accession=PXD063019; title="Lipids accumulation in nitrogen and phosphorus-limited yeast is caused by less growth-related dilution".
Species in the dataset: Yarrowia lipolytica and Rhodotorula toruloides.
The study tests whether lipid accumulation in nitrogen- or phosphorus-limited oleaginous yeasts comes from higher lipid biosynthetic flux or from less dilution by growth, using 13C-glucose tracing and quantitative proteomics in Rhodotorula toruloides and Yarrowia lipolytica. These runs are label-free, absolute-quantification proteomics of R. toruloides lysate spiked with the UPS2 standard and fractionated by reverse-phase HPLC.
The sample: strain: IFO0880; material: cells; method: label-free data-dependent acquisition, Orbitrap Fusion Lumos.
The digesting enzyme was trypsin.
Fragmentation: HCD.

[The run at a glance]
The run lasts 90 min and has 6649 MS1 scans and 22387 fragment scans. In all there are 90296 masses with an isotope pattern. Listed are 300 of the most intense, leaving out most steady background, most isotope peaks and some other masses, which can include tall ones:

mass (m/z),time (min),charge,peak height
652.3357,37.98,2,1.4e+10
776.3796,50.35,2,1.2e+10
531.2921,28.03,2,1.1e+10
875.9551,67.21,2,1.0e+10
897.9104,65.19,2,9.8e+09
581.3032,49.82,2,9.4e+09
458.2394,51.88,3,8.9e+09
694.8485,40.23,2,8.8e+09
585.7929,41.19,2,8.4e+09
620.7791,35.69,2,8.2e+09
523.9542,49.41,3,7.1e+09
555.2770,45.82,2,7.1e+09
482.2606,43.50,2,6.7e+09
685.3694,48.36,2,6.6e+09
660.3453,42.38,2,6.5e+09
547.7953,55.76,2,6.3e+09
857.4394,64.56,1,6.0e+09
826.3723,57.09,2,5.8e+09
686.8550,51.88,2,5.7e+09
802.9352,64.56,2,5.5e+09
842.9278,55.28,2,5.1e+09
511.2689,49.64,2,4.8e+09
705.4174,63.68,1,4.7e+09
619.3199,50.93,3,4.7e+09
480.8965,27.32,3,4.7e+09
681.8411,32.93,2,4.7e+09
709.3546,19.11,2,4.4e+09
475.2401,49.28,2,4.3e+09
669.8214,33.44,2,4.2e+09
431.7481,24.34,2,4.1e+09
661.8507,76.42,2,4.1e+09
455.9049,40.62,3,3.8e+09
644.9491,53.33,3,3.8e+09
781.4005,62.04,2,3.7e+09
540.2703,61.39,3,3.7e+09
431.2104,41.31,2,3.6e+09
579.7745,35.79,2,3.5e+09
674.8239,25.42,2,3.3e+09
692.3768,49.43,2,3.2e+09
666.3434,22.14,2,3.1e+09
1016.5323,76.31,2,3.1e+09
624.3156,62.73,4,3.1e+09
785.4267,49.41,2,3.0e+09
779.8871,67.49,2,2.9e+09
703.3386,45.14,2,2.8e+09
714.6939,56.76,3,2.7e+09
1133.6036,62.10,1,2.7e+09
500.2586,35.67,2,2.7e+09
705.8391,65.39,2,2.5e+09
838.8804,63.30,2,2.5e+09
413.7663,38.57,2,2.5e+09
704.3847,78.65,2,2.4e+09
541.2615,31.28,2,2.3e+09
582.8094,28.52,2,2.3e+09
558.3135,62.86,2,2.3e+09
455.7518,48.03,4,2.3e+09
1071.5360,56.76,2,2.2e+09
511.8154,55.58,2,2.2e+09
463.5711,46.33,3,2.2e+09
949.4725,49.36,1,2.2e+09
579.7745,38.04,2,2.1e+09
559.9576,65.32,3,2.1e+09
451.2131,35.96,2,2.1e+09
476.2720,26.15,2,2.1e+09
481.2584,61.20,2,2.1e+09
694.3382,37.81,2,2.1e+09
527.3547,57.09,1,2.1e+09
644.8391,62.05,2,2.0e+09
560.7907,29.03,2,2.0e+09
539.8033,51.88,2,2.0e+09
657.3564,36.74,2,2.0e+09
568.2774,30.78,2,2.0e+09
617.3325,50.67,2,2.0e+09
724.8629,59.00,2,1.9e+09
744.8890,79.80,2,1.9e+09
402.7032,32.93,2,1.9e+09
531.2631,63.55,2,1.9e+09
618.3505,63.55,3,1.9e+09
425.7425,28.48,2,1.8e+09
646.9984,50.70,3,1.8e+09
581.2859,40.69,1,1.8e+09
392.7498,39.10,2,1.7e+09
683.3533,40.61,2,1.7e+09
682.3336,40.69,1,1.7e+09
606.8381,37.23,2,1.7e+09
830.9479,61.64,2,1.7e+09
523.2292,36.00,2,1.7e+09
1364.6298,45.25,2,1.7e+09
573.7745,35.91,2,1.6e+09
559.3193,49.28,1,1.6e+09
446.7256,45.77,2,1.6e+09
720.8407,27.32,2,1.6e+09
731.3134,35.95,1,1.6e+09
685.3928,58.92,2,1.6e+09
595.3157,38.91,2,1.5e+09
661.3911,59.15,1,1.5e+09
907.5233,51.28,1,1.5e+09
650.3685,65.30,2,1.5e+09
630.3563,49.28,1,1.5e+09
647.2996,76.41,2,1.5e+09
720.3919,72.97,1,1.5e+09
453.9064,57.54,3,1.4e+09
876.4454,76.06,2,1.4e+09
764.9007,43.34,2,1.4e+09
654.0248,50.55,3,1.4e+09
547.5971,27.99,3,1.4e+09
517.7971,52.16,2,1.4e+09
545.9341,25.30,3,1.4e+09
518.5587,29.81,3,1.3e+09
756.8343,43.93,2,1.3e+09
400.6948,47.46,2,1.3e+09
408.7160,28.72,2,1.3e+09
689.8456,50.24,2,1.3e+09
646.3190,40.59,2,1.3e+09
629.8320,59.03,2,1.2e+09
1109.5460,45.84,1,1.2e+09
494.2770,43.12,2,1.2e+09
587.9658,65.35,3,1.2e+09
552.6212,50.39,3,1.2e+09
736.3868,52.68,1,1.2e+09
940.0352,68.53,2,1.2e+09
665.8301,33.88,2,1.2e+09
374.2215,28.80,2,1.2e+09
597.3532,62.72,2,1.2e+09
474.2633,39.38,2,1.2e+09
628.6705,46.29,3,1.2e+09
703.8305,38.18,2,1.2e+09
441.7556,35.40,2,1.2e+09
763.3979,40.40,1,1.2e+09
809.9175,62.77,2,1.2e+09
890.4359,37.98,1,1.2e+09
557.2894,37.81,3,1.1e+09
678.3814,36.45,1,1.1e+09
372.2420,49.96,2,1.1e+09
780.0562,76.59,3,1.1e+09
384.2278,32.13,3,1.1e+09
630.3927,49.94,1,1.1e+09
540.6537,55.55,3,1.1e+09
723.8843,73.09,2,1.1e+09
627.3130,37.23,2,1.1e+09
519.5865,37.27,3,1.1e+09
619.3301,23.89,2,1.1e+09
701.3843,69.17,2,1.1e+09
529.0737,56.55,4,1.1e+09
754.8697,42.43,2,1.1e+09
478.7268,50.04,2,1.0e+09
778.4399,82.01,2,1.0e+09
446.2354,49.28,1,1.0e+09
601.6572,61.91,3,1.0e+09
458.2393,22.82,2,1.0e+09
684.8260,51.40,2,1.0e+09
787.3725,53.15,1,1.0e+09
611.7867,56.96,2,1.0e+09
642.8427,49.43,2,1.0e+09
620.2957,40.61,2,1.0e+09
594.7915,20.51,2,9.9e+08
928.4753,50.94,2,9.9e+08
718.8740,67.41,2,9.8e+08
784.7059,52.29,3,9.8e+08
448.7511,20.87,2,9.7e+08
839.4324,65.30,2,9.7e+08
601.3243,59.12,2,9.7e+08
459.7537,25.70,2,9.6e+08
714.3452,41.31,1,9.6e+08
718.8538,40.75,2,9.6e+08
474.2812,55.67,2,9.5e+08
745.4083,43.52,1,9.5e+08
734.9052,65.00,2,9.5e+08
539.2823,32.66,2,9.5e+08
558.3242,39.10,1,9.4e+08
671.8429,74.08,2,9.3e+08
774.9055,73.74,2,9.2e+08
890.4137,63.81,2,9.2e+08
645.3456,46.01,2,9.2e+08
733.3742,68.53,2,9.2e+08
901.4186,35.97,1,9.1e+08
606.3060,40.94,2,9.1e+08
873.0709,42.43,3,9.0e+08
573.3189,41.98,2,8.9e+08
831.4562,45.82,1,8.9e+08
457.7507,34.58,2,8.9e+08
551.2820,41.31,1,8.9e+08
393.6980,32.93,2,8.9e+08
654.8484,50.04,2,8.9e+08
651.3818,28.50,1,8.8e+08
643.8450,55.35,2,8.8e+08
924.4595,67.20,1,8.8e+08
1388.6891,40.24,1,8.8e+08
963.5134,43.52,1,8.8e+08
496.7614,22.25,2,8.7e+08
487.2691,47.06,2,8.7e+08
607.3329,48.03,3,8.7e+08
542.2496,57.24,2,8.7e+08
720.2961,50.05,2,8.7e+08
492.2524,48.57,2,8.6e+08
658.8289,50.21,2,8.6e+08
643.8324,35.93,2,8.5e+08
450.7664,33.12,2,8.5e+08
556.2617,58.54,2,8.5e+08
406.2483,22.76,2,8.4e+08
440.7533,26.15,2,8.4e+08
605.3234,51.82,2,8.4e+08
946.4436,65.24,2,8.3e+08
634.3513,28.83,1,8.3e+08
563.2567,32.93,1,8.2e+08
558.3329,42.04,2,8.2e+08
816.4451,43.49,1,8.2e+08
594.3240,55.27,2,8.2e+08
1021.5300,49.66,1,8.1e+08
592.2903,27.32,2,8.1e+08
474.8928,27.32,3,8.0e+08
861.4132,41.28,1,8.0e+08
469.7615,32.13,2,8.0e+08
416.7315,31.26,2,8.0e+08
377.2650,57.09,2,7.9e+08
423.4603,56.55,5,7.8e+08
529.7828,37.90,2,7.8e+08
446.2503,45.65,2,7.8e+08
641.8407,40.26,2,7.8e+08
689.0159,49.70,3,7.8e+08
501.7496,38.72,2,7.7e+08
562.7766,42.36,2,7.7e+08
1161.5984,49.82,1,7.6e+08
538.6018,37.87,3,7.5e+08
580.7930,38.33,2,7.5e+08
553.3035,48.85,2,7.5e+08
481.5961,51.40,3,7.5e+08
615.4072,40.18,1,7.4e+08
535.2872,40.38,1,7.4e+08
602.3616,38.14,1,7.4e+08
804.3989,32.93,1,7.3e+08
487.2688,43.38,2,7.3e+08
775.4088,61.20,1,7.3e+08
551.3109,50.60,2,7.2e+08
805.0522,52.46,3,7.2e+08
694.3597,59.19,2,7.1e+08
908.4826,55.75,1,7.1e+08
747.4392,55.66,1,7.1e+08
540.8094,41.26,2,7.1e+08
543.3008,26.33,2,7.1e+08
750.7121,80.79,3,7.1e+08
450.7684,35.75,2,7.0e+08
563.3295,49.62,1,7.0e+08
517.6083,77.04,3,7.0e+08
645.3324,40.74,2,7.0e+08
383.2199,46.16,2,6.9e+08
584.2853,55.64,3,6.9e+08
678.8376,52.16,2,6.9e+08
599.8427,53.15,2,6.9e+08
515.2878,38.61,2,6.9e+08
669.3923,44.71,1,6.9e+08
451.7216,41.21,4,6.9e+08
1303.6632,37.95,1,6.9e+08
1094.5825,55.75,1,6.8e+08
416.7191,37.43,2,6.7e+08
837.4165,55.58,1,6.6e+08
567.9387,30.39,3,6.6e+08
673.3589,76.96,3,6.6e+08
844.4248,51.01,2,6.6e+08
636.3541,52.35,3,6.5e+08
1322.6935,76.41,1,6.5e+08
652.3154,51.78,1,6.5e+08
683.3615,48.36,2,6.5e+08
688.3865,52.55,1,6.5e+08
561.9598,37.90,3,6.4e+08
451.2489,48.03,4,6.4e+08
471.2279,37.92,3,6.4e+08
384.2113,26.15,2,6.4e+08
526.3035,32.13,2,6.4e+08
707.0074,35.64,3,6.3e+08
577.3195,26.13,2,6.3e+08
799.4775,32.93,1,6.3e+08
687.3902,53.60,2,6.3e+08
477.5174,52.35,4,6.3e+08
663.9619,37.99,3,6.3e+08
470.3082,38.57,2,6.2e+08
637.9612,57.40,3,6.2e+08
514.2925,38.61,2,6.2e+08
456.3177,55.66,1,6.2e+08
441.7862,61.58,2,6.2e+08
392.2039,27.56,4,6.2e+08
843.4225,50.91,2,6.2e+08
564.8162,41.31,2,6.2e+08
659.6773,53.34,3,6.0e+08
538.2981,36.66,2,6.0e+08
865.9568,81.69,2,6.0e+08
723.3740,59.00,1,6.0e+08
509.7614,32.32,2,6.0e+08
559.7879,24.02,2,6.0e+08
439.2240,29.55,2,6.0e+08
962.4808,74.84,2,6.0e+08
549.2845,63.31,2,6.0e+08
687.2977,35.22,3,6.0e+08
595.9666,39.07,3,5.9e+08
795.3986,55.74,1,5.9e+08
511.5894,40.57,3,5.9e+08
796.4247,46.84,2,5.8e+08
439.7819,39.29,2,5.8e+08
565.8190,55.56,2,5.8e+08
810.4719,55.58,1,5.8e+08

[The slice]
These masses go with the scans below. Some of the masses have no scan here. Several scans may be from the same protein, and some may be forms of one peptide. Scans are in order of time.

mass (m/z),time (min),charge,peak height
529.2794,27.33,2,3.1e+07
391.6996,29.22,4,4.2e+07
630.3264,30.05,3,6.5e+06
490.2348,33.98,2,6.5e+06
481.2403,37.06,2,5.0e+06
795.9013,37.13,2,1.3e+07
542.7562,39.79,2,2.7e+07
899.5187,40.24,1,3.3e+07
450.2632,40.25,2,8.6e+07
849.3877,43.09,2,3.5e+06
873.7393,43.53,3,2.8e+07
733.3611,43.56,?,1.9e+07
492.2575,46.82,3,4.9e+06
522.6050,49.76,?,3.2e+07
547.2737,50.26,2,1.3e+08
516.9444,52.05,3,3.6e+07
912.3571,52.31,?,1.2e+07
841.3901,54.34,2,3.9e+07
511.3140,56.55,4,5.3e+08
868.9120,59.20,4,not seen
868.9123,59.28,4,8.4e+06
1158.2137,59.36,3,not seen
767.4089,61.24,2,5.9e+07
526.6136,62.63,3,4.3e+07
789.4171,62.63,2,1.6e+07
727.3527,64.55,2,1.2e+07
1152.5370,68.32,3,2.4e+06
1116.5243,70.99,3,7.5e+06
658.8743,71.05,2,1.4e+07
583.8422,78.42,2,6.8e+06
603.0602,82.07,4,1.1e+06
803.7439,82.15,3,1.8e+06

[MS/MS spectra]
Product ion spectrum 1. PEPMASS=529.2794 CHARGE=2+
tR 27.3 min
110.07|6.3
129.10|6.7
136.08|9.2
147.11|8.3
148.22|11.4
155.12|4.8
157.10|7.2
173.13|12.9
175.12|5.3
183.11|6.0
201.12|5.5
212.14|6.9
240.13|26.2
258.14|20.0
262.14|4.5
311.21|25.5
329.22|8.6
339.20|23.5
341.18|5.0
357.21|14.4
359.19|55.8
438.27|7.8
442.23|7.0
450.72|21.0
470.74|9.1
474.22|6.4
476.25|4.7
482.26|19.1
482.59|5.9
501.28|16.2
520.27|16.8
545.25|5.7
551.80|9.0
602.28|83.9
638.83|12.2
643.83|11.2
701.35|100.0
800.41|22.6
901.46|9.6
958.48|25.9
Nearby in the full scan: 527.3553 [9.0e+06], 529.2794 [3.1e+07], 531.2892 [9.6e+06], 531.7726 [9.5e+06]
Fragment ions: a2 129.10, y1 147.11, b2 157.10, int. TV-CO 173.13, int. TV-H2O 183.11, int. TV 201.12, b3-H2O 240.13, b3 258.14, y2 262.14, a4 329.22, b4-H2O 339.20, y3-H2O 341.18, b4 357.21, y3 359.19, b5-H2O 438.27, y9-H2O^2 442.23, y10-H2O^2 470.74, y4 474.22, y5 545.25, y6 602.28, y7 701.35, y8 800.41, y9 901.46, y10 958.48
Call: VGTVVGADPN(deam)K, 99%
Protein: Thioredoxin (FGENESH: predicted gene_1.491, A0A0K3C808)

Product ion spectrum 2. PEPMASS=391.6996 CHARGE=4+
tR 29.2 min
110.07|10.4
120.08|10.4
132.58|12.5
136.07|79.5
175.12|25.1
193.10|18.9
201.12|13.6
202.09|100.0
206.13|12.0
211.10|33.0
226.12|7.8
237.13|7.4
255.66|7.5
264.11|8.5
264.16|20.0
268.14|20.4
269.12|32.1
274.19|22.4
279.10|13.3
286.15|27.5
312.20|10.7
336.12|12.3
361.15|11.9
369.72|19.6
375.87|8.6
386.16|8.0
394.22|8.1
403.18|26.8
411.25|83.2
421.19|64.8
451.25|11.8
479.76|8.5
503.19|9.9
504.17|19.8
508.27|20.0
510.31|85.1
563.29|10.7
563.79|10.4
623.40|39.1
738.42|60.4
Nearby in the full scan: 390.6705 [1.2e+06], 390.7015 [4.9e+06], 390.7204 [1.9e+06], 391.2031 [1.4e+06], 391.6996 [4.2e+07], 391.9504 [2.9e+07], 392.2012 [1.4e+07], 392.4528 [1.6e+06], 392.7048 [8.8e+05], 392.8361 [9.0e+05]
Fragment ions: no ion series assigned
Call: unknown

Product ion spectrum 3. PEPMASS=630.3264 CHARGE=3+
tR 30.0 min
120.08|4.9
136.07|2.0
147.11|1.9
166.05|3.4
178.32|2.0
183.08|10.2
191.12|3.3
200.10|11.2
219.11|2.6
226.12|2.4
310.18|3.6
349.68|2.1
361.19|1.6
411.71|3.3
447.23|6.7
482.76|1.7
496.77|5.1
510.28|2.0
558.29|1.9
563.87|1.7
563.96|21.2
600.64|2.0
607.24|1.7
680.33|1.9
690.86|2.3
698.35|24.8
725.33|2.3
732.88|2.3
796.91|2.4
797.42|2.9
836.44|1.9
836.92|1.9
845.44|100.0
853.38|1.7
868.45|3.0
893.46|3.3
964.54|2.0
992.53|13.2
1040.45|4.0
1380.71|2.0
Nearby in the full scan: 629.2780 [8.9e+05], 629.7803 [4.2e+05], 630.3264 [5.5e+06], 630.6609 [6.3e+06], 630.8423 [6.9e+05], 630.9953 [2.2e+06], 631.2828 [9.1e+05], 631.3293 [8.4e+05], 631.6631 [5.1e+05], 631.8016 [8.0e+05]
Fragment ions: immonium Y 136.07, y1 147.11, b2-NH3 183.08, b2 200.10, int. QP 226.12, y2 310.18, y6^2 349.68, b8^2 447.23, int. QPQR 510.28, y15^3 563.96, y6 698.35, y13^2 732.88, y14^2 796.91, y7 797.42, y15-H2O^2 836.44, y15-NH3^2 836.92, y15^2 845.44, y8 868.45, b8 893.46
Call: AQPQRQPSQAVPAGYYK, 99%
Protein: Vacuolar protein sorting-associated protein 27 (FGENESH: predicted gene_6.159, A0A0K3CJN6)

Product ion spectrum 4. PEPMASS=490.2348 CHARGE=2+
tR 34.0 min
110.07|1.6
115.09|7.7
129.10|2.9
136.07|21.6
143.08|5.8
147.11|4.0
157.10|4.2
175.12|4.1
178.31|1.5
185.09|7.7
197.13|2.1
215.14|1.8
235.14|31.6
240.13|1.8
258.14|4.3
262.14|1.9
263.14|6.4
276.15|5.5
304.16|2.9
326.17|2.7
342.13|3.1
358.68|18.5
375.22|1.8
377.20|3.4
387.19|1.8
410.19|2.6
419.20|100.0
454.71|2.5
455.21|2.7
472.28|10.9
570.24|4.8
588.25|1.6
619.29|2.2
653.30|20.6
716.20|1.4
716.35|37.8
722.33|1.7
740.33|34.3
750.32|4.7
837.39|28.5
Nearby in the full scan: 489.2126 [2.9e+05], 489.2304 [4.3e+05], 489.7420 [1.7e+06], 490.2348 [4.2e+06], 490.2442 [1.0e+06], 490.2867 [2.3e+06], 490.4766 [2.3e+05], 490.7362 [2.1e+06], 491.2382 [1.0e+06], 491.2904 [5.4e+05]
Fragment ions: a2 115.09, immonium Y 136.07, b2 143.08, int. PS-CO 157.10, y1 175.12, int. PS 185.09, b3 240.13, y2 304.16, y6-H2O^2 410.19, y6^2 419.20, y7^2 454.71, y7^2 isotope 455.21, y4 653.30, y5-H2O 722.33, y5 740.33, y6 837.39
Call: AAPSYWER, 99%
Protein: ICE2-domain containing protein (AAT19DRAFT_12943, A0A2T0AD32)

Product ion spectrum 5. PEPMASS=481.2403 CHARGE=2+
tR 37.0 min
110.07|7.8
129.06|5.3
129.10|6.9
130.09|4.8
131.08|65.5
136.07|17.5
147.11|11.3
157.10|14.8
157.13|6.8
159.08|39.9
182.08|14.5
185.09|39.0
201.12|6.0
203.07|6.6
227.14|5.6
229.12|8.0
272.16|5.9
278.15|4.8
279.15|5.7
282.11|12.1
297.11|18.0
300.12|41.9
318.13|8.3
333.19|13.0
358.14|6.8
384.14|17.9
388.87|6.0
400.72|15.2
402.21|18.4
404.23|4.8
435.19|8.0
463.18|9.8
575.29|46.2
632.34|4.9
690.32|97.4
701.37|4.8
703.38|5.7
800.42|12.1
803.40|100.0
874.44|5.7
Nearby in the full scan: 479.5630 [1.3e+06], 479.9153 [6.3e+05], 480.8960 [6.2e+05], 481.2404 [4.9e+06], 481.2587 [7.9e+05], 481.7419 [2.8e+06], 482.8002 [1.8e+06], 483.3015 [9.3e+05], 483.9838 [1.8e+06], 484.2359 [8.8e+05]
Fragment ions: y1-H2O 129.10, y1-NH3 130.09, a2 131.08, y1 147.11, b2 159.08, int. LD-CO 201.12, int. LD 229.12, b3 272.16, y2 333.19, int. DGNA 358.14, y7^2 402.21, y3 404.23, y5 575.29, y6 690.32, y7 803.40, y8 874.44
Call: SALDGNAWK, 99%
Protein: WD repeat protein 24 (Rt10032_c01g0042, A0A511K7N5)

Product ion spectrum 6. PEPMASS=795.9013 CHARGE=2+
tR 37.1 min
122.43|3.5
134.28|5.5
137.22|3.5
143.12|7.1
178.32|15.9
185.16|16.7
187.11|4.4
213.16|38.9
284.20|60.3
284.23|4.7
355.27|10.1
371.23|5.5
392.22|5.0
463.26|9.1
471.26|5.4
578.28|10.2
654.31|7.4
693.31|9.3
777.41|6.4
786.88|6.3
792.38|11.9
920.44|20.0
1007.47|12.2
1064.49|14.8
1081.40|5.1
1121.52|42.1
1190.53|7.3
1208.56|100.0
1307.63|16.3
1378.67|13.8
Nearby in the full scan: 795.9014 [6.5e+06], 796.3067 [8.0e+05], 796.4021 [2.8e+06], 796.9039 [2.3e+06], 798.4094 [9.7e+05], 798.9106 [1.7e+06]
Fragment ions: a2 185.16, y2-NH3 187.11, b2 213.16, b3 284.20, int. LAVS 371.23, y4 392.22, y5 463.26, y6 578.28, y15^2 654.31, y7 693.31, precursor-H2O^2 786.88, y8 792.38, y10 920.44, y11 1007.47, y12 1064.49, y13 1121.52, y14-H2O 1190.53, y14 1208.56, y15 1307.63, y16 1378.67
Call: VLAVSGGSGAVDDASTGK, 99%
Protein: Proteophosphoglycan ppg4 (FGENESH: predicted gene_3.141, A0A0K3C804)

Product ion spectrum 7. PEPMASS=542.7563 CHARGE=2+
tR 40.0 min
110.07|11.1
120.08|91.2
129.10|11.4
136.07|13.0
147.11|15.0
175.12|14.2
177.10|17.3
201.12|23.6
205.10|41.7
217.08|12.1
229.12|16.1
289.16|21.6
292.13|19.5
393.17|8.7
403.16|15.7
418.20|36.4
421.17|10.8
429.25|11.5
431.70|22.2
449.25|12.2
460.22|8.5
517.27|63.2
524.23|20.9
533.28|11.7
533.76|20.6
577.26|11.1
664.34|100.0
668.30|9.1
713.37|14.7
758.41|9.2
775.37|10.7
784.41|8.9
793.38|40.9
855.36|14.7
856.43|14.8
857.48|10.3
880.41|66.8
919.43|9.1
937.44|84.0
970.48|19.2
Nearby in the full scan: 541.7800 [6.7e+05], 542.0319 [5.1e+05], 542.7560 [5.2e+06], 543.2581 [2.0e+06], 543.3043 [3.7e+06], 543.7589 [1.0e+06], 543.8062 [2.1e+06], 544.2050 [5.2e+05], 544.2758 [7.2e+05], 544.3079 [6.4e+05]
Fragment ions: immonium F 120.08, y1 175.12, a2 177.10, int. VE-CO 201.12, b2 205.10, int. SE 217.08, int. VE 229.12, y2 289.16, b3 292.13, a4 393.17, b4-H2O 403.16, y3 418.20, b4 421.17, y7-H2O^2 431.70, y8-H2O^2 460.22, y4 517.27, y5 664.34, y6-H2O 775.37, y6 793.38, y7 880.41, y8-H2O 919.43, y8 937.44
Call: FGSEFVENR, 99%
Protein: BY PROTMAP: gi|472584912|gb|EMS22487.1| vacuolar protein sorting-associated protein VPS5 [Rhodosporidium toruloides NP11] gi|647400952|emb|CDR46828.1| RHTO0S13e02322g1_1 [Rhodosporidium toruloides] (FGENESH: predicted gene_16.153, A0A0K3CVC8)

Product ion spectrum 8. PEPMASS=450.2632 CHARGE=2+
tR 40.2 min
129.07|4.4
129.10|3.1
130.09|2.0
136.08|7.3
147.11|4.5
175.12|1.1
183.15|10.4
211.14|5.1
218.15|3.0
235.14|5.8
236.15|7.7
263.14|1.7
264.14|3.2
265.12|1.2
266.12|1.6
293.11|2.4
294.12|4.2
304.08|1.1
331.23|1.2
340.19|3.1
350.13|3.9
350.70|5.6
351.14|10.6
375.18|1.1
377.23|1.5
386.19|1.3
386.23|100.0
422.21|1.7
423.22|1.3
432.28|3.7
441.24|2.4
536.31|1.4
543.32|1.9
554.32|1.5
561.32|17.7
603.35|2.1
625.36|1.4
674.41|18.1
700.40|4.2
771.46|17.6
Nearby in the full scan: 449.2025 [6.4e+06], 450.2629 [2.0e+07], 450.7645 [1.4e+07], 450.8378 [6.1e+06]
Fragment ions: b2 129.07, y1-H2O 129.10, y1-NH3 130.09, y1 147.11, int. PL-CO 183.15, int. PL 211.14, y2 218.15, y3 331.23, int. PLE 340.19, y7-H2O^2 377.23, y7^2 386.23, y4 432.28, int. PLET 441.24, y5-H2O 543.32, int. PLETL 554.32, y5 561.32, int. PLETLA 625.36, y6 674.41, y7 771.46
Call: GAPLETLAK, 99%
Protein: Delta-9 fatty acid desaturase (SCD, A0A191UMV5)

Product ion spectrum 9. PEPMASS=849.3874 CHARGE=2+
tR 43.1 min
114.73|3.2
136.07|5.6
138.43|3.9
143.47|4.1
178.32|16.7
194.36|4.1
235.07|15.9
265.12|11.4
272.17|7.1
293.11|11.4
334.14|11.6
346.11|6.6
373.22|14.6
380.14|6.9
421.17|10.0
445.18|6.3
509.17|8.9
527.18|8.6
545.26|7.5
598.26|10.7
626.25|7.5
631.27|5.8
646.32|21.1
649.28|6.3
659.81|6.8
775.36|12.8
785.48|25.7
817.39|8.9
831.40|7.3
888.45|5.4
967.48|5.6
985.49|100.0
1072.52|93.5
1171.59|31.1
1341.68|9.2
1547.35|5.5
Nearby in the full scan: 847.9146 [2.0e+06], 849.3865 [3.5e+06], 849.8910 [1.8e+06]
Fragment ions: immonium Y 136.07, int. SM(ox) 235.07, a2 265.12, y2 272.17, b2 293.11, int. SM(ox)V 334.14, y3 373.22, b3 380.14, int. SM(ox)VS 421.17, b4-H2O 509.17, b4 527.18, y5 545.26, a5 598.26, b5 626.25, y6 646.32, b6-CH4SO 649.28, y12^2 659.81, y7 775.36, precursor-CH4SO^2 817.39, y8 888.45, y9-H2O 967.48, y9 985.49, y10 1072.52, y11 1171.59
Call: YESM(ox)VSPLETGDTPR, 99%
Protein: BY PROTMAP: gi|472584912|gb|EMS22487.1| vacuolar protein sorting-associated protein VPS5 [Rhodosporidium toruloides NP11] gi|647400952|emb|CDR46828.1| RHTO0S13e02322g1_1 [Rhodosporidium toruloides] (FGENESH: predicted gene_16.153, A0A0K3CVC8)

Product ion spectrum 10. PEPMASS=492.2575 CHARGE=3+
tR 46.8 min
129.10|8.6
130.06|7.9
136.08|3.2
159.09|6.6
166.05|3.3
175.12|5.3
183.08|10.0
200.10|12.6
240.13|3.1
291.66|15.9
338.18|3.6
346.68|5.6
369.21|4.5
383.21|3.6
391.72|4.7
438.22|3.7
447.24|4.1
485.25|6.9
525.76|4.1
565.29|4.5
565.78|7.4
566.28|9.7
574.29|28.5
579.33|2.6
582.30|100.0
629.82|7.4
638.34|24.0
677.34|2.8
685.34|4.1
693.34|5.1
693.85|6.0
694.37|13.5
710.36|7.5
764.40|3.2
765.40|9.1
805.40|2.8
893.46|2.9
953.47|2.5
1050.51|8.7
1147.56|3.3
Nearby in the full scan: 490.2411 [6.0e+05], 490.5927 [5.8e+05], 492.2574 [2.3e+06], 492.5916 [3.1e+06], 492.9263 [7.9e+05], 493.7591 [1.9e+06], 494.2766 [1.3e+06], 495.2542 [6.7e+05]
Fragment ions: immonium Y 136.08, immonium W 159.09, y1 175.12, b2-NH3 183.08, b2 200.10, y4^2 291.66, y2 338.18, b7^2 383.21, b8^2 447.24, y3 485.25, y8^2 525.76, y9-NH3^2 565.78, y9^2 574.29, b6 579.33, y4 582.30, y10-NH3^2 629.82, y10^2 638.34, y5-NH3 693.34, y11-NH3^2 693.85, y5 710.36, b7 765.40, b8 893.46, y7 953.47, y8 1050.51, y9 1147.56
Call: AQKPPGWQPFYR, 99%
Protein: EF-hand domain-containing protein (FGENESH: predicted gene_5.5, A0A0K3CA19)

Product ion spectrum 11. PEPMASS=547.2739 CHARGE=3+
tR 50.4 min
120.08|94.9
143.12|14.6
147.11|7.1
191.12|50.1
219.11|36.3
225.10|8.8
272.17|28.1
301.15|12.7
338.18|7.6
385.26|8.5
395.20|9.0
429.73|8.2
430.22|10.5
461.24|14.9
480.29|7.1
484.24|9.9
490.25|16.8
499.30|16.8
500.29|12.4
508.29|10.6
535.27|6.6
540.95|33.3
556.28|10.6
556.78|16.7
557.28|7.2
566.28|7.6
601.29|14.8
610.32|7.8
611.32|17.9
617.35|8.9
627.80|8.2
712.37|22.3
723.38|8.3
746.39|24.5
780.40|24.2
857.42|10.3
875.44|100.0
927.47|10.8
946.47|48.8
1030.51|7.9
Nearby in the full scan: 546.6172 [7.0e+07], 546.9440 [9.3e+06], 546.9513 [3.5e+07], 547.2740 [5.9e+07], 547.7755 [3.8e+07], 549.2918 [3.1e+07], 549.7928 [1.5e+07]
Fragment ions: no ion series assigned
Call: no peptide assigned

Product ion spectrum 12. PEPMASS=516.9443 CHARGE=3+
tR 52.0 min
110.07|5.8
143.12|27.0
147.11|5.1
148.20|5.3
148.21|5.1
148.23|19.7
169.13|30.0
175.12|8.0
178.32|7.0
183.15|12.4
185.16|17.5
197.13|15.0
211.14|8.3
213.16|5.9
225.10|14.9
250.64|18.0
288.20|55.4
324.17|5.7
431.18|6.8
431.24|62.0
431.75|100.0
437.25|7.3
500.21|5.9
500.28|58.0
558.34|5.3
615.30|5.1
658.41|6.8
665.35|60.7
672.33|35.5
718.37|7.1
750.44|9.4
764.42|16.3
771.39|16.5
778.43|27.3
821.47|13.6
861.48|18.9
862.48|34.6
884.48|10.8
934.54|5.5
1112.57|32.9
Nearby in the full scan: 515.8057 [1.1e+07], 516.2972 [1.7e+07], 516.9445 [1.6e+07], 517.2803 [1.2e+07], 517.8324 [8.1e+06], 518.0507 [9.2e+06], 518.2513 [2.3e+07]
Fragment ions: immonium H 110.07, y1 175.12, a2 185.16, b2 213.16, int. SH 225.10, y4^2 250.64, y2 288.20, b6-H2O^2 324.17, b4 437.25, y4 500.28, y5 615.30, y6 672.33, y13^2 718.37, y7 771.39, b7 778.43, y8 884.48, y10 1112.57
Call: IVSHPMLVGDPDLR, 99%
Protein: BY PROTMAP: gi|472584912|gb|EMS22487.1| vacuolar protein sorting-associated protein VPS5 [Rhodosporidium toruloides NP11] gi|647400952|emb|CDR46828.1| RHTO0S13e02322g1_1 [Rhodosporidium toruloides] (FGENESH: predicted gene_16.153, A0A0K3CVC8)

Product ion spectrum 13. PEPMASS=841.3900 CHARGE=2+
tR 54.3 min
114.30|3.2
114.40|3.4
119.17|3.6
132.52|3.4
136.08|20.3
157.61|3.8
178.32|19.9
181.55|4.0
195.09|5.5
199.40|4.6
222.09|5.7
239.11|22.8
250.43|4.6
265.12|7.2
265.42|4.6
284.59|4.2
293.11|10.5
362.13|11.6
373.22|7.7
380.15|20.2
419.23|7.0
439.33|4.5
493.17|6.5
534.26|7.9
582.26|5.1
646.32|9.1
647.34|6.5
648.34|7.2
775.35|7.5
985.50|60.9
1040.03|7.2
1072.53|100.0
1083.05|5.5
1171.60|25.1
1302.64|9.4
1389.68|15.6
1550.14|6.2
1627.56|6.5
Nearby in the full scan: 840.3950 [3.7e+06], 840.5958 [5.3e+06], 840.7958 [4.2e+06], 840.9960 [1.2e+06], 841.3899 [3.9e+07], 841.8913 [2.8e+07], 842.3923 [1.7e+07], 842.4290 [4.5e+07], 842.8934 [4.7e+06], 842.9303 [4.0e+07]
Relative to scan 9, this peptide measures about 15.99 Da lighter. The peaks in common include that scan's b2, b3, y3, y6, y7, y9, y10 and y11.
Fragment ions: immonium Y 136.08, a2 265.12, b2 293.11, b3-H2O 362.13, y3 373.22, b3 380.15, b4-H2O 493.17, y6 646.32, y7 775.35, y9 985.50, y10 1072.53, y11 1171.60, y12 1302.64, y13 1389.68
Call: YESMVSPLETGDTPR, 99%
Protein: BY PROTMAP: gi|472584912|gb|EMS22487.1| vacuolar protein sorting-associated protein VPS5 [Rhodosporidium toruloides NP11] gi|647400952|emb|CDR46828.1| RHTO0S13e02322g1_1 [Rhodosporidium toruloides] (FGENESH: predicted gene_16.153, A0A0K3CVC8)

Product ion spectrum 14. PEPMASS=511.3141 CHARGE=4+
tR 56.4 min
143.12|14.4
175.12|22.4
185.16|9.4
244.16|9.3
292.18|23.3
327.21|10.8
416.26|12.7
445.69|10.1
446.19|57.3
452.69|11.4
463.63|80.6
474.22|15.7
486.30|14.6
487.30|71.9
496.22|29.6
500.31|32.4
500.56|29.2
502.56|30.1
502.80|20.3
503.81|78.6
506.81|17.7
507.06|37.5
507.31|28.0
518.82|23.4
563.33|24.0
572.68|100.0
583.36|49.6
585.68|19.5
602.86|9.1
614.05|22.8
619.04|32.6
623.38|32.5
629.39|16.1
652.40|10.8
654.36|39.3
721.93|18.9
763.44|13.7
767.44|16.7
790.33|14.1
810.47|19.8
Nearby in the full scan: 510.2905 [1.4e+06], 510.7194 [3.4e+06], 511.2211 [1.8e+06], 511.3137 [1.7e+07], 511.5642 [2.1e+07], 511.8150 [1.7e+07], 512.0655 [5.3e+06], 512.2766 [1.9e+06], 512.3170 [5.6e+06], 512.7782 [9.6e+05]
Fragment ions: no ion series assigned
Call: unidentified

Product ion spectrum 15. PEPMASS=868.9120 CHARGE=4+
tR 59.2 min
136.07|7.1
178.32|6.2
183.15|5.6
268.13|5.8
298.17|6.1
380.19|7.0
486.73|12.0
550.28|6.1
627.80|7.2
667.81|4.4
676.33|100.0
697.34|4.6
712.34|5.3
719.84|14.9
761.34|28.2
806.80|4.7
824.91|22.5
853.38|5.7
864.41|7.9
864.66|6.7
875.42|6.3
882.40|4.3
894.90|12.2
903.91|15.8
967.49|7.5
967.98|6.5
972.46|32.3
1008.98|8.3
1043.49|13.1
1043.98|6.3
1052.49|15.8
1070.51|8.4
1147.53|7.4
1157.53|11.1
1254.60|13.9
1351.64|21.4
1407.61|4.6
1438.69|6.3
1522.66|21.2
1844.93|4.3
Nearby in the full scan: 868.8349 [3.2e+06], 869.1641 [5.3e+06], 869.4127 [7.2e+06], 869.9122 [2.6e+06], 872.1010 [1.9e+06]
Fragment ions: immonium Y 136.07, int. PLS 298.17, int. PPNA 380.19, y9^2 486.73, y16^3 550.28, y12^2 627.80, y13-NH3^2 667.81, y13^2 676.33, b6-NH3 697.34, y7 712.34, y14^2 719.84, b13-H2O^2 761.34, y16^2 824.91, b15-H2O^2 853.38, precursor-H2O^4 864.41, precursor-NH3^4 864.66, y8 875.42, b16-H2O^2 903.91, y19^2 967.49, y9 972.46, b18-H2O^2 1008.98, y10 1043.49, b19-H2O^2 1052.49, b9-NH3 1070.51, y11 1157.53, y12 1254.60, y13 1351.64, b12-NH3 1407.61, y14 1438.69, b13-NH3 1522.66
Call: QPAFNRPFESYSDPSTPLSPPNAPYANHAGSR, 90%
Protein: Proteophosphoglycan ppg4 (FGENESH: predicted gene_3.141, A0A0K3C804)

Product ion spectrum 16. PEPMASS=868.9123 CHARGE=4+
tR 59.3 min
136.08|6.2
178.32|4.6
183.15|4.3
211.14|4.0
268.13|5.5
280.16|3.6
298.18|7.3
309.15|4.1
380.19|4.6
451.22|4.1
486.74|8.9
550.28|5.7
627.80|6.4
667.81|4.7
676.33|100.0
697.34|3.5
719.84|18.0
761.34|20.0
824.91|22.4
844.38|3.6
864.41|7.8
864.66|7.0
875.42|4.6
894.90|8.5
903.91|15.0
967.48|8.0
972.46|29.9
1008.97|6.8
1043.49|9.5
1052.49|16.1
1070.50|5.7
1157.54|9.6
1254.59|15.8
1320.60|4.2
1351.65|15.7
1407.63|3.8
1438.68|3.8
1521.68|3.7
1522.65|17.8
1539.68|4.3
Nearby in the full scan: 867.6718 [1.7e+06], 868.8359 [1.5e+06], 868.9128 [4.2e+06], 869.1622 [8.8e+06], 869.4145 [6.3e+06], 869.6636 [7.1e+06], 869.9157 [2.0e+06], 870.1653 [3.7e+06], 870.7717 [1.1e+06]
The same precursor as scan 15 and at about the same time. Shared peaks include that scan's y12^2, y13, y13^2, y14, y14^2, y16^2, y16^3 and y19^2.
Fragment ions: immonium Y 136.08, int. PL-CO 183.15, int. PL 211.14, int. PLS-H2O 280.16, int. PLS 298.18, int. PPN 309.15, int. PPNA 380.19, y13^3 451.22, y9^2 486.74, y16^3 550.28, y12^2 627.80, y13-NH3^2 667.81, y13^2 676.33, b6-NH3 697.34, y14^2 719.84, b13-H2O^2 761.34, y16^2 824.91, precursor-H2O^4 864.41, precursor-NH3^4 864.66, y8 875.42, b16-H2O^2 903.91, y19^2 967.48, y9 972.46, b18-H2O^2 1008.97, y10 1043.49, b19-H2O^2 1052.49, b9-NH3 1070.50, y11 1157.54, y12 1254.59, b11-NH3 1320.60, y13 1351.65, b12-NH3 1407.63, y14 1438.68, b13-H2O 1521.68, b13-NH3 1522.65, b13 1539.68
Call: QPAFNRPFESYSDPSTPLSPPNAPYANHAGSR, 90%
Protein: Proteophosphoglycan ppg4 (FGENESH: predicted gene_3.141, A0A0K3C804)

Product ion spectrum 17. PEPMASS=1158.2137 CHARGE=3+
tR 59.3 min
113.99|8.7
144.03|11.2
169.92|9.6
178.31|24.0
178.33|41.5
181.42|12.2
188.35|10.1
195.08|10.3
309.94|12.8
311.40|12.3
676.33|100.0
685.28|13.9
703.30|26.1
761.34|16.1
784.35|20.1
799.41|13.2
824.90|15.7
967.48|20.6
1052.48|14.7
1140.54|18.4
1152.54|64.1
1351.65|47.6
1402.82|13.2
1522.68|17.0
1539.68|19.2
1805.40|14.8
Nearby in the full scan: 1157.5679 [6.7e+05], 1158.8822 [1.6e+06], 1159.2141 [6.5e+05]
Same neutral mass as scan 15, in a different charge state and at about the same time. Shared peaks include that scan's y13, y13^2, y16^2 and y19^2.
Fragment ions: y13^2 676.33, b13-H2O^2 761.34, y16^2 824.90, y19^2 967.48, b19-H2O^2 1052.48, precursor-NH3^3 1152.54, y13 1351.65, b13-NH3 1522.68, b13 1539.68
Call: QPAFNRPFESYSDPSTPLSPPNAPYANHAGSR, 60%
Protein: Proteophosphoglycan ppg4 (FGENESH: predicted gene_3.141, A0A0K3C804), if the peptide is right

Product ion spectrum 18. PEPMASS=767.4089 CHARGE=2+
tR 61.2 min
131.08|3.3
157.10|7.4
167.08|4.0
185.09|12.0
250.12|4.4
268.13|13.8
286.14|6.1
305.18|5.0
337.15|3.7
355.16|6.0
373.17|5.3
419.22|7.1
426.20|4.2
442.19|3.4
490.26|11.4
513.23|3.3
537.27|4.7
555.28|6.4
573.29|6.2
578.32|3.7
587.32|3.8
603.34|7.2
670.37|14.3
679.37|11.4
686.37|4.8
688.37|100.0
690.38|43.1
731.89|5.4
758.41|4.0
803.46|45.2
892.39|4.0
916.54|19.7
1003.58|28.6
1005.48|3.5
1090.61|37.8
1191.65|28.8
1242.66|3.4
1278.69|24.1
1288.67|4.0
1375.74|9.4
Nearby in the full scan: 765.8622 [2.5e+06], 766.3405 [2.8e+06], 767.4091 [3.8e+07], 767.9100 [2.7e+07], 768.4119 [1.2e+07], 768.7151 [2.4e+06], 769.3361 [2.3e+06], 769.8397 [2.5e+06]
Fragment ions: a2 131.08, int. SP-CO 157.10, int. SP-H2O 167.08, int. SP 185.09, int. PST-H2O 268.13, int. PST 286.14, y3 305.18, int. SPST 373.17, y4 419.22, b5-H2O 426.20, y5 490.26, b6-H2O 513.23, int. PSTSSL 573.29, y12-H2O^2 587.32, y6 603.34, y14-H2O^2 679.37, y14^2 688.37, y7 690.38, y15^2 731.89, precursor-H2O^2 758.41, y8 803.46, y9 916.54, y10 1003.58, y11 1090.61, y12 1191.65, y13 1278.69, y14 1375.74
Call: ASPSTSSLISLANSAK, 99%
Protein: FGENESH: predicted gene_10.163 protein (FGENESH: predicted gene_10.163, A0A0K3CLZ5)

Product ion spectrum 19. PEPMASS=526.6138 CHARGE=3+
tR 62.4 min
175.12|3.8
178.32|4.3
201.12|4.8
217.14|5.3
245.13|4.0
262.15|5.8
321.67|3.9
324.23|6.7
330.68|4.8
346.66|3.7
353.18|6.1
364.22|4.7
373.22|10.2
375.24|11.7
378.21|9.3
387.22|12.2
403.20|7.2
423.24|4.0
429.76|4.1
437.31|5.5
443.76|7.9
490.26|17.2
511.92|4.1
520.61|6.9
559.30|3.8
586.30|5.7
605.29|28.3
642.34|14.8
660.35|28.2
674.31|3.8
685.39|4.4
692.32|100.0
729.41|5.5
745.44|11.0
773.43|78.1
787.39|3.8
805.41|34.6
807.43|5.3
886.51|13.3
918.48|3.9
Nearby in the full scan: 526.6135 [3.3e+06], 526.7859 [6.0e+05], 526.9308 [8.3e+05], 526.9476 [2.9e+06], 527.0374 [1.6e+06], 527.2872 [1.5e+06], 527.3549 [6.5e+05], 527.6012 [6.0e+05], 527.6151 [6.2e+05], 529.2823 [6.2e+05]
Fragment ions: y1 175.12, int. LS 201.12, int. PF-CO 217.14, int. PF 245.13, y2 262.15, b6-H2O^2 321.67, b6^2 330.68, y6^2 346.66, y3 375.24, b7-H2O^2 378.21, b7^2 387.22, y7^2 403.20, b8^2 443.76, y4 490.26, precursor-H2O^3 520.61, b5 559.30, y5 605.29, b6-H2O 642.34, b6 660.35, y6-H2O 674.31, y6 692.32, a7 745.44, b7 773.43, y7-H2O 787.39, y7 805.41, b8 886.51, y8 918.48
Call: TGRPFTLLSDDLSR, 99%
Protein: NAD-specific glutamate dehydrogenase (FGENESH: predicted gene_11.148, A0A0K3CRL7)

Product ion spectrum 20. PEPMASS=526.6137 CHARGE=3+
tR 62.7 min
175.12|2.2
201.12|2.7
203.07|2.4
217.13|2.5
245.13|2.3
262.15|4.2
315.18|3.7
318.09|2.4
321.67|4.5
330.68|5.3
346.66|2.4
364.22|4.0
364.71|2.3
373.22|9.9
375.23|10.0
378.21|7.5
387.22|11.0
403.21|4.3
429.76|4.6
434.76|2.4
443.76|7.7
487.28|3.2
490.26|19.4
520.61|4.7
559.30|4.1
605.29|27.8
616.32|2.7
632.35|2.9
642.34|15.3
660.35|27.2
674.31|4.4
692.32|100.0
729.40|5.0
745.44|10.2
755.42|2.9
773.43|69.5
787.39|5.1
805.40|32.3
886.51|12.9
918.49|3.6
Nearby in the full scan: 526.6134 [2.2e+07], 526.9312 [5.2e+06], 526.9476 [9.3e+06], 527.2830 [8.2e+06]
The same precursor as scan 19 and at about the same time. The peaks in common include that scan's y3, y4, y5, y6, y6^2, y7, y7^2 and y8.
Fragment ions: y1 175.12, int. LS 201.12, int. SD 203.07, y2-NH3 245.13, y2 262.15, b3 315.18, int. SDD 318.09, b6-H2O^2 321.67, b6^2 330.68, y6^2 346.66, y3 375.23, b7-H2O^2 378.21, b7^2 387.22, y7^2 403.21, b8-H2O^2 434.76, b8^2 443.76, b9^2 487.28, y4 490.26, precursor-H2O^3 520.61, b5 559.30, y5 605.29, a6 632.35, b6-H2O 642.34, b6 660.35, y6-H2O 674.31, y6 692.32, a7 745.44, b7-H2O 755.42, b7 773.43, y7-H2O 787.39, y7 805.40, b8 886.51, y8 918.49
Call: TGRPFTLLSDDLSR, 99%
Protein: NAD-specific glutamate dehydrogenase (FGENESH: predicted gene_11.148, A0A0K3CRL7)

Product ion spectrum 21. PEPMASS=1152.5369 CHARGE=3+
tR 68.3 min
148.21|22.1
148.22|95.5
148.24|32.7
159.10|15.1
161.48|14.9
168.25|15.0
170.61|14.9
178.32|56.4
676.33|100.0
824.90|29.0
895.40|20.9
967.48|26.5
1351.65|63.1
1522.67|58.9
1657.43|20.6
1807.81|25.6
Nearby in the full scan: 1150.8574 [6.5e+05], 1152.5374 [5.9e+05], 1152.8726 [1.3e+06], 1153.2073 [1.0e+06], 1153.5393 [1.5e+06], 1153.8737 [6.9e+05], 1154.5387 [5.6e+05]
Against scan 15, the neutral mass is about 17.03 Da lighter. Shared peaks include scan 15's y13, y13^2, y16^2 and y19^2.
Fragment ions: y13^2 676.33, y16^2 824.90, b16-H2O^2 895.40, y19^2 967.48, y13 1351.65, b13 1522.67, b16 1807.81
Call: (pyro)-QPAFNRPFESYSDPSTPLSPPNAPYANHAGSR, 60%
Protein: Proteophosphoglycan ppg4 (FGENESH: predicted gene_3.141, A0A0K3C804), if the peptide is right

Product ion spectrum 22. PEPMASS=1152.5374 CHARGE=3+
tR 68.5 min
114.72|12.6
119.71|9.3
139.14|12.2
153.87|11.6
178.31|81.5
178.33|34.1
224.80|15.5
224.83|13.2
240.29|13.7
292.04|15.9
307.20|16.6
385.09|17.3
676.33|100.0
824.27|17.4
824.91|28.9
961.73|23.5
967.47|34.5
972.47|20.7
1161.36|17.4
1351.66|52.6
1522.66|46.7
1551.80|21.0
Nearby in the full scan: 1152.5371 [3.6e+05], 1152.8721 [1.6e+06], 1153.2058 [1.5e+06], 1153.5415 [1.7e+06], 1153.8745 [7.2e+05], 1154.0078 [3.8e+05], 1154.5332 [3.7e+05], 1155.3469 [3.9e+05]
Compared with scan 15, the neutral mass is about 17.03 Da lighter. Shared peaks include that scan's y9, y13, y13^2, y16^2 and y19^2.
Fragment ions: y13^2 676.33, y16^2 824.91, y19^2 967.47, y9 972.47, y13 1351.66, b13 1522.66
Call: (pyro)-QPAFNRPFESYSDPSTPLSPPNAPYANHAGSR, 60%
Protein: Proteophosphoglycan ppg4 (FGENESH: predicted gene_3.141, A0A0K3C804), if the peptide is right

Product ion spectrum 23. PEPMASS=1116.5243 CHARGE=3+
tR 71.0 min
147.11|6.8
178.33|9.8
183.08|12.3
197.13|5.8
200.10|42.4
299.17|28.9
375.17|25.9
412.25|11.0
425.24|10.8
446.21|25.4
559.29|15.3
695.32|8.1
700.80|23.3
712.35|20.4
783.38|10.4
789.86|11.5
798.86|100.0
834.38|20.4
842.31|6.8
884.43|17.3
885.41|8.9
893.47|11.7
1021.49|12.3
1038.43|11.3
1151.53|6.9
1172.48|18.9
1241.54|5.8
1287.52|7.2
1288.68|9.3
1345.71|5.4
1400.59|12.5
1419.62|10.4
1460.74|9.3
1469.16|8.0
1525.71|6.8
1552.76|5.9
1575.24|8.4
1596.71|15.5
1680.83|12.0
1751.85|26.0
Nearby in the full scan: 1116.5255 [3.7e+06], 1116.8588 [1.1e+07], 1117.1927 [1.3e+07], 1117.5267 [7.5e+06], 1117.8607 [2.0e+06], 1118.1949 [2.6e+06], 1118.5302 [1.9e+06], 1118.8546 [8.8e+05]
Fragment ions: no ion series assigned
Call: none found

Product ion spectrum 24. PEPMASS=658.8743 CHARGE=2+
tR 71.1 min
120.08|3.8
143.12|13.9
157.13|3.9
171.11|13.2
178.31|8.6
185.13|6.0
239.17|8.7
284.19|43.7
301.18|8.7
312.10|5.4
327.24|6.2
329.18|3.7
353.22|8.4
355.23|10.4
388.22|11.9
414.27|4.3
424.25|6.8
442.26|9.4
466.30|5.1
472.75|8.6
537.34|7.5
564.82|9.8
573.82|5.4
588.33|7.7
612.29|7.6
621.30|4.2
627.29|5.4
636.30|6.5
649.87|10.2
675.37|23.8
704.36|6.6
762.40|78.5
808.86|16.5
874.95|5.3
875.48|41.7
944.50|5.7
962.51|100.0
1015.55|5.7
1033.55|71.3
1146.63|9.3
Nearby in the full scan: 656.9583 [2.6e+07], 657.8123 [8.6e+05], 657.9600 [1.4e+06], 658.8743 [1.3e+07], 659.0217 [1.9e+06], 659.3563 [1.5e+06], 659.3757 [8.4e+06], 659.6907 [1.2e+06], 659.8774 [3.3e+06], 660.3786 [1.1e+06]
Fragment ions: a2 143.12, int. LA-CO 157.13, b2 171.11, int. LA 185.13, b3 284.19, y3 301.18, a4 327.24, y7-H2O^2 329.18, b4 355.23, y4 388.22, a5 414.27, b5-H2O 424.25, b5 442.26, y10-H2O^2 472.75, b6-H2O 537.34, y12-H2O^2 564.82, y12^2 573.82, y6 588.33, precursor-H2O^2 649.87, y7 675.37, y8 762.40, y9 875.48, y10-H2O 944.50, y10 962.51, y11-H2O 1015.55, y11 1033.55, y12 1146.63
Call: GLLASLSSSISGPK, 99%
Protein: BY PROTMAP: gi|472584912|gb|EMS22487.1| vacuolar protein sorting-associated protein VPS5 [Rhodosporidium toruloides NP11] gi|647400952|emb|CDR46828.1| RHTO0S13e02322g1_1 [Rhodosporidium toruloides] (FGENESH: predicted gene_16.153, A0A0K3CVC8)

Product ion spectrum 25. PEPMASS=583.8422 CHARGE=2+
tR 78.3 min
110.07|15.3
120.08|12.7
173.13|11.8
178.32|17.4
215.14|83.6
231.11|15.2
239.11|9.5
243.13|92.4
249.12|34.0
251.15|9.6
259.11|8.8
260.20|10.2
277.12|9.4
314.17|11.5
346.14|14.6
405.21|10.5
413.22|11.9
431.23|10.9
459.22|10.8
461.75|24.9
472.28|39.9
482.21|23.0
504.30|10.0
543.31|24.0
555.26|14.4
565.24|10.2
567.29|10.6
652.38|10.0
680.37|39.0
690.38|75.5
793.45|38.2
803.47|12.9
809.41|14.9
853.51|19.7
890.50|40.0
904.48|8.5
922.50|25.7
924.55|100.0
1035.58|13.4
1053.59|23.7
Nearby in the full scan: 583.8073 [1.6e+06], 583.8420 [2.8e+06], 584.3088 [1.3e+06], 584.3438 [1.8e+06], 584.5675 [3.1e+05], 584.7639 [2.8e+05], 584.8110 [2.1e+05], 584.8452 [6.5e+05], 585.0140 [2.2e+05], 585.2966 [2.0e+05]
Fragment ions: immonium H 110.07, a2 215.14, b2 243.13, int. LH 251.15, b3 314.17, b8^2 405.21, b9^2 461.75, b8 809.41, y8 853.51, b9-H2O 904.48, b9 922.50, y9 924.55, b10 1035.58, y10 1053.59
Call: IEAGSTLHLIL, 99%
Protein: RHTO0S20e01530g1_1 (RHTO0S_20e01530g, A0A061BFM4)

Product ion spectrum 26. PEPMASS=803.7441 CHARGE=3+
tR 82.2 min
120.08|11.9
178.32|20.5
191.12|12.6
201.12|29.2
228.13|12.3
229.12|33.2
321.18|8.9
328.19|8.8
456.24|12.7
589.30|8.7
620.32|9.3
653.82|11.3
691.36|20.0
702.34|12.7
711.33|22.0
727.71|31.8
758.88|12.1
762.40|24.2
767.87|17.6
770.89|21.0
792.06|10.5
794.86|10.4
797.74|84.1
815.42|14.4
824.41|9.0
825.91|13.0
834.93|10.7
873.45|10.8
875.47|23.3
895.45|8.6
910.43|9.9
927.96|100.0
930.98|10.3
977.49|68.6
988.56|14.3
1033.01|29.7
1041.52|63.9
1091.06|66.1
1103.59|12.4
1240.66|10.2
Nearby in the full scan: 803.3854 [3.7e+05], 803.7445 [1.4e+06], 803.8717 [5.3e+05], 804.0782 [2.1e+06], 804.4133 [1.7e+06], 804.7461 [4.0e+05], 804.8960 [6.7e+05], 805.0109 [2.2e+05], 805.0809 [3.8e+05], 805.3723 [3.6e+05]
Fragment ions: a2 201.12, int. VQ 228.13, b2 229.12, y3 321.18, b3 328.19, b4 456.24, y6 620.32, b10^2 653.82, y7 691.36, b11^2 711.33, y19^3 727.71, b12-H2O^2 758.88, y8 762.40, b12^2 767.87, y14^2 770.89, precursor-H2O^3 797.74, b13-H2O^2 815.42, b13^2 824.41, y15-H2O^2 825.91, y15^2 834.93, y9 875.47, b15^2 895.45, y16^2 927.96, b16^2 930.98, y17^2 977.49, y10 988.56, y18-NH3^2 1033.01, y18^2 1041.52, y19^2 1091.06, y11 1103.59, y12 1240.66
Call: EVVQVWQHYHDLLAAAVESSK, 99%
Protein: BY PROTMAP: gi|472584912|gb|EMS22487.1| vacuolar protein sorting-associated protein VPS5 [Rhodosporidium toruloides NP11] gi|647400952|emb|CDR46828.1| RHTO0S13e02322g1_1 [Rhodosporidium toruloides] (FGENESH: predicted gene_16.153, A0A0K3CVC8)

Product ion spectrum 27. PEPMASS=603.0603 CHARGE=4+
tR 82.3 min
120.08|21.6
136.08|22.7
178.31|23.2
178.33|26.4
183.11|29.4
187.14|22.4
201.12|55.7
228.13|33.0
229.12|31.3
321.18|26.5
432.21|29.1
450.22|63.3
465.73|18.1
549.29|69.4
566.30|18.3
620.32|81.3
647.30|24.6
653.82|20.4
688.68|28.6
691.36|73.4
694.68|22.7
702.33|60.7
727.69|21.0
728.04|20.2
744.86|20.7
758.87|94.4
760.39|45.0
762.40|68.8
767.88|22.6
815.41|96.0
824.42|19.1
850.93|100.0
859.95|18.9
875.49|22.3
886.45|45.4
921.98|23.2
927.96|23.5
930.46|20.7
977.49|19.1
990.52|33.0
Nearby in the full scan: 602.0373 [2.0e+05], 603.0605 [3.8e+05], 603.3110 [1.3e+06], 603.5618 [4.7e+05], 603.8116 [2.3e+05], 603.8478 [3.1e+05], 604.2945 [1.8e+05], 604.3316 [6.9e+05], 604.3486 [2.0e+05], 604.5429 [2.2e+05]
The same neutral mass as scan 26, at another charge and at about the same time. Recurring here: that scan's b13^2, y3, y6, y7, y8, y9, y16^2 and y17^2.
Fragment ions: immonium Y 136.08, a2 201.12, int. VQ 228.13, b2 229.12, y3 321.18, y4-H2O 432.21, y4 450.22, y5 549.29, y6 620.32, b10^2 653.82, y7 691.36, y18^3 694.68, b11-H2O^2 702.33, b12-H2O^2 758.87, y8 762.40, b12^2 767.88, b13-H2O^2 815.41, b13^2 824.42, b14-H2O^2 850.93, b14^2 859.95, y9 875.49, b15-H2O^2 886.45, b16-H2O^2 921.98, y16^2 927.96, y17^2 977.49
Call: EVVQVWQHYHDLLAAAVESSK, 99%
Protein: BY PROTMAP: gi|472584912|gb|EMS22487.1| vacuolar protein sorting-associated protein VPS5 [Rhodosporidium toruloides NP11] gi|647400952|emb|CDR46828.1| RHTO0S13e02322g1_1 [Rhodosporidium toruloides] (FGENESH: predicted gene_16.153, A0A0K3CVC8)

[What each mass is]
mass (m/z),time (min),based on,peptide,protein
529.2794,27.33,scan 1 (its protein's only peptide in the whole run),VGTVVGADPN(deam)K,Thioredoxin (A0A0K3C808) (rests on one peptide)
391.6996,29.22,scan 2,not assigned,-
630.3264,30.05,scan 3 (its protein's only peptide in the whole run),AQPQRQPSQAVPAGYYK,Vacuolar protein sorting-associated protein 27 (A0A0K3CJN6) (rests on one peptide)
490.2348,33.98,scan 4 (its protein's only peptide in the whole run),AAPSYWER,ICE2-domain containing protein (A0A2T0AD32) (rests on one peptide)
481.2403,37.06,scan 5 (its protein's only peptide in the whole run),SALDGNAWK,WD repeat protein 24 (A0A511K7N5) (rests on one peptide)
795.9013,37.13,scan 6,VLAVSGGSGAVDDASTGK,Proteophosphoglycan ppg4 (A0A0K3C804)
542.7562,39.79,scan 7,FGSEFVENR,BY PROTMAP: gi|472584912|gb|EMS22487.1| vacuolar protein sorting-associated protein VPS5 [Rhodosporidium toruloides NP11] gi|647400952|emb|CDR46828.1| RHTO0S13e02322g1_1 [Rhodosporidium toruloides] (A0A0K3CVC8)
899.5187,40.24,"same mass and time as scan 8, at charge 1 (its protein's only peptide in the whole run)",GAPLETLAK,SCD (rests on one peptide)
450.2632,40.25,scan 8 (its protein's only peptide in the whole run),GAPLETLAK,SCD (rests on one peptide)
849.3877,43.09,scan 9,YESM(ox)VSPLETGDTPR,BY PROTMAP: gi|472584912|gb|EMS22487.1| vacuolar protein sorting-associated protein VPS5 [Rhodosporidium toruloides NP11] gi|647400952|emb|CDR46828.1| RHTO0S13e02322g1_1 [Rhodosporidium toruloides] (A0A0K3CVC8)
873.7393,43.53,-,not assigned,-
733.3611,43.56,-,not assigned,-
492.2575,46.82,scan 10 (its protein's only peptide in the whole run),AQKPPGWQPFYR,EF-hand domain-containing protein (A0A0K3CA19) (rests on one peptide)
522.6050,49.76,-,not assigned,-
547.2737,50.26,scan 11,not assigned,-
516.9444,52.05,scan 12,IVSHPMLVGDPDLR,BY PROTMAP: gi|472584912|gb|EMS22487.1| vacuolar protein sorting-associated protein VPS5 [Rhodosporidium toruloides NP11] gi|647400952|emb|CDR46828.1| RHTO0S13e02322g1_1 [Rhodosporidium toruloides] (A0A0K3CVC8)
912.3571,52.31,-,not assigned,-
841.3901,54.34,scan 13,YESMVSPLETGDTPR,BY PROTMAP: gi|472584912|gb|EMS22487.1| vacuolar protein sorting-associated protein VPS5 [Rhodosporidium toruloides NP11] gi|647400952|emb|CDR46828.1| RHTO0S13e02322g1_1 [Rhodosporidium toruloides] (A0A0K3CVC8)
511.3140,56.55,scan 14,not assigned,-
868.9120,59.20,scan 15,QPAFNRPFESYSDPSTPLSPPNAPYANHAGSR,Proteophosphoglycan ppg4 (A0A0K3C804)
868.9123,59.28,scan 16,QPAFNRPFESYSDPSTPLSPPNAPYANHAGSR,Proteophosphoglycan ppg4 (A0A0K3C804)
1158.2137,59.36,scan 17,QPAFNRPFESYSDPSTPLSPPNAPYANHAGSR (uncertain),"Proteophosphoglycan ppg4 (A0A0K3C804), if the peptide is right"
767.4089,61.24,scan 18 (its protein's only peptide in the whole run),ASPSTSSLISLANSAK,FGENESH: predicted gene_10.163 protein (A0A0K3CLZ5) (rests on one peptide)
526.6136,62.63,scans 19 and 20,TGRPFTLLSDDLSR,NAD-specific glutamate dehydrogenase (A0A0K3CRL7)
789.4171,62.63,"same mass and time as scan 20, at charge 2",TGRPFTLLSDDLSR,NAD-specific glutamate dehydrogenase (A0A0K3CRL7)
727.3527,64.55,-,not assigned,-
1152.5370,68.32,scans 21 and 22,(pyro)-QPAFNRPFESYSDPSTPLSPPNAPYANHAGSR (uncertain),"Proteophosphoglycan ppg4 (A0A0K3C804), if the peptide is right"
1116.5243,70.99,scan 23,not assigned,-
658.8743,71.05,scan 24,GLLASLSSSISGPK,BY PROTMAP: gi|472584912|gb|EMS22487.1| vacuolar protein sorting-associated protein VPS5 [Rhodosporidium toruloides NP11] gi|647400952|emb|CDR46828.1| RHTO0S13e02322g1_1 [Rhodosporidium toruloides] (A0A0K3CVC8)
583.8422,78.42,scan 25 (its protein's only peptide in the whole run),IEAGSTLHLIL,RHTO0S20e01530g1_1 (A0A061BFM4) (rests on one peptide)
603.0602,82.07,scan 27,EVVQVWQHYHDLLAAAVESSK,BY PROTMAP: gi|472584912|gb|EMS22487.1| vacuolar protein sorting-associated protein VPS5 [Rhodosporidium toruloides NP11] gi|647400952|emb|CDR46828.1| RHTO0S13e02322g1_1 [Rhodosporidium toruloides] (A0A0K3CVC8)
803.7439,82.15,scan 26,EVVQVWQHYHDLLAAAVESSK,BY PROTMAP: gi|472584912|gb|EMS22487.1| vacuolar protein sorting-associated protein VPS5 [Rhodosporidium toruloides NP11] gi|647400952|emb|CDR46828.1| RHTO0S13e02322g1_1 [Rhodosporidium toruloides] (A0A0K3CVC8)

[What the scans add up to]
- Scans 6, 15 and 16: 2 peptides of Proteophosphoglycan ppg4 (FGENESH: predicted gene_3.141, A0A0K3C804). These scans cover residues 883-900 and 1116-1147 of its 1248 residues. Scans 17, 21 and 22 may belong here too.
- Scans 7, 9, 12, 13, 24, 26 and 27: 5 peptides of BY PROTMAP: gi|472584912|gb|EMS22487.1| vacuolar protein sorting-associated protein VPS5 [Rhodosporidium toruloides NP11] gi|647400952|emb|CDR46828.1| RHTO0S13e02322g1_1 [Rhodosporidium toruloides] (FGENESH: predicted gene_16.153, A0A0K3CVC8). These scans cover residues 338-352, 615-623, 634-647, 672-685 and 905-925 of its 941 residues.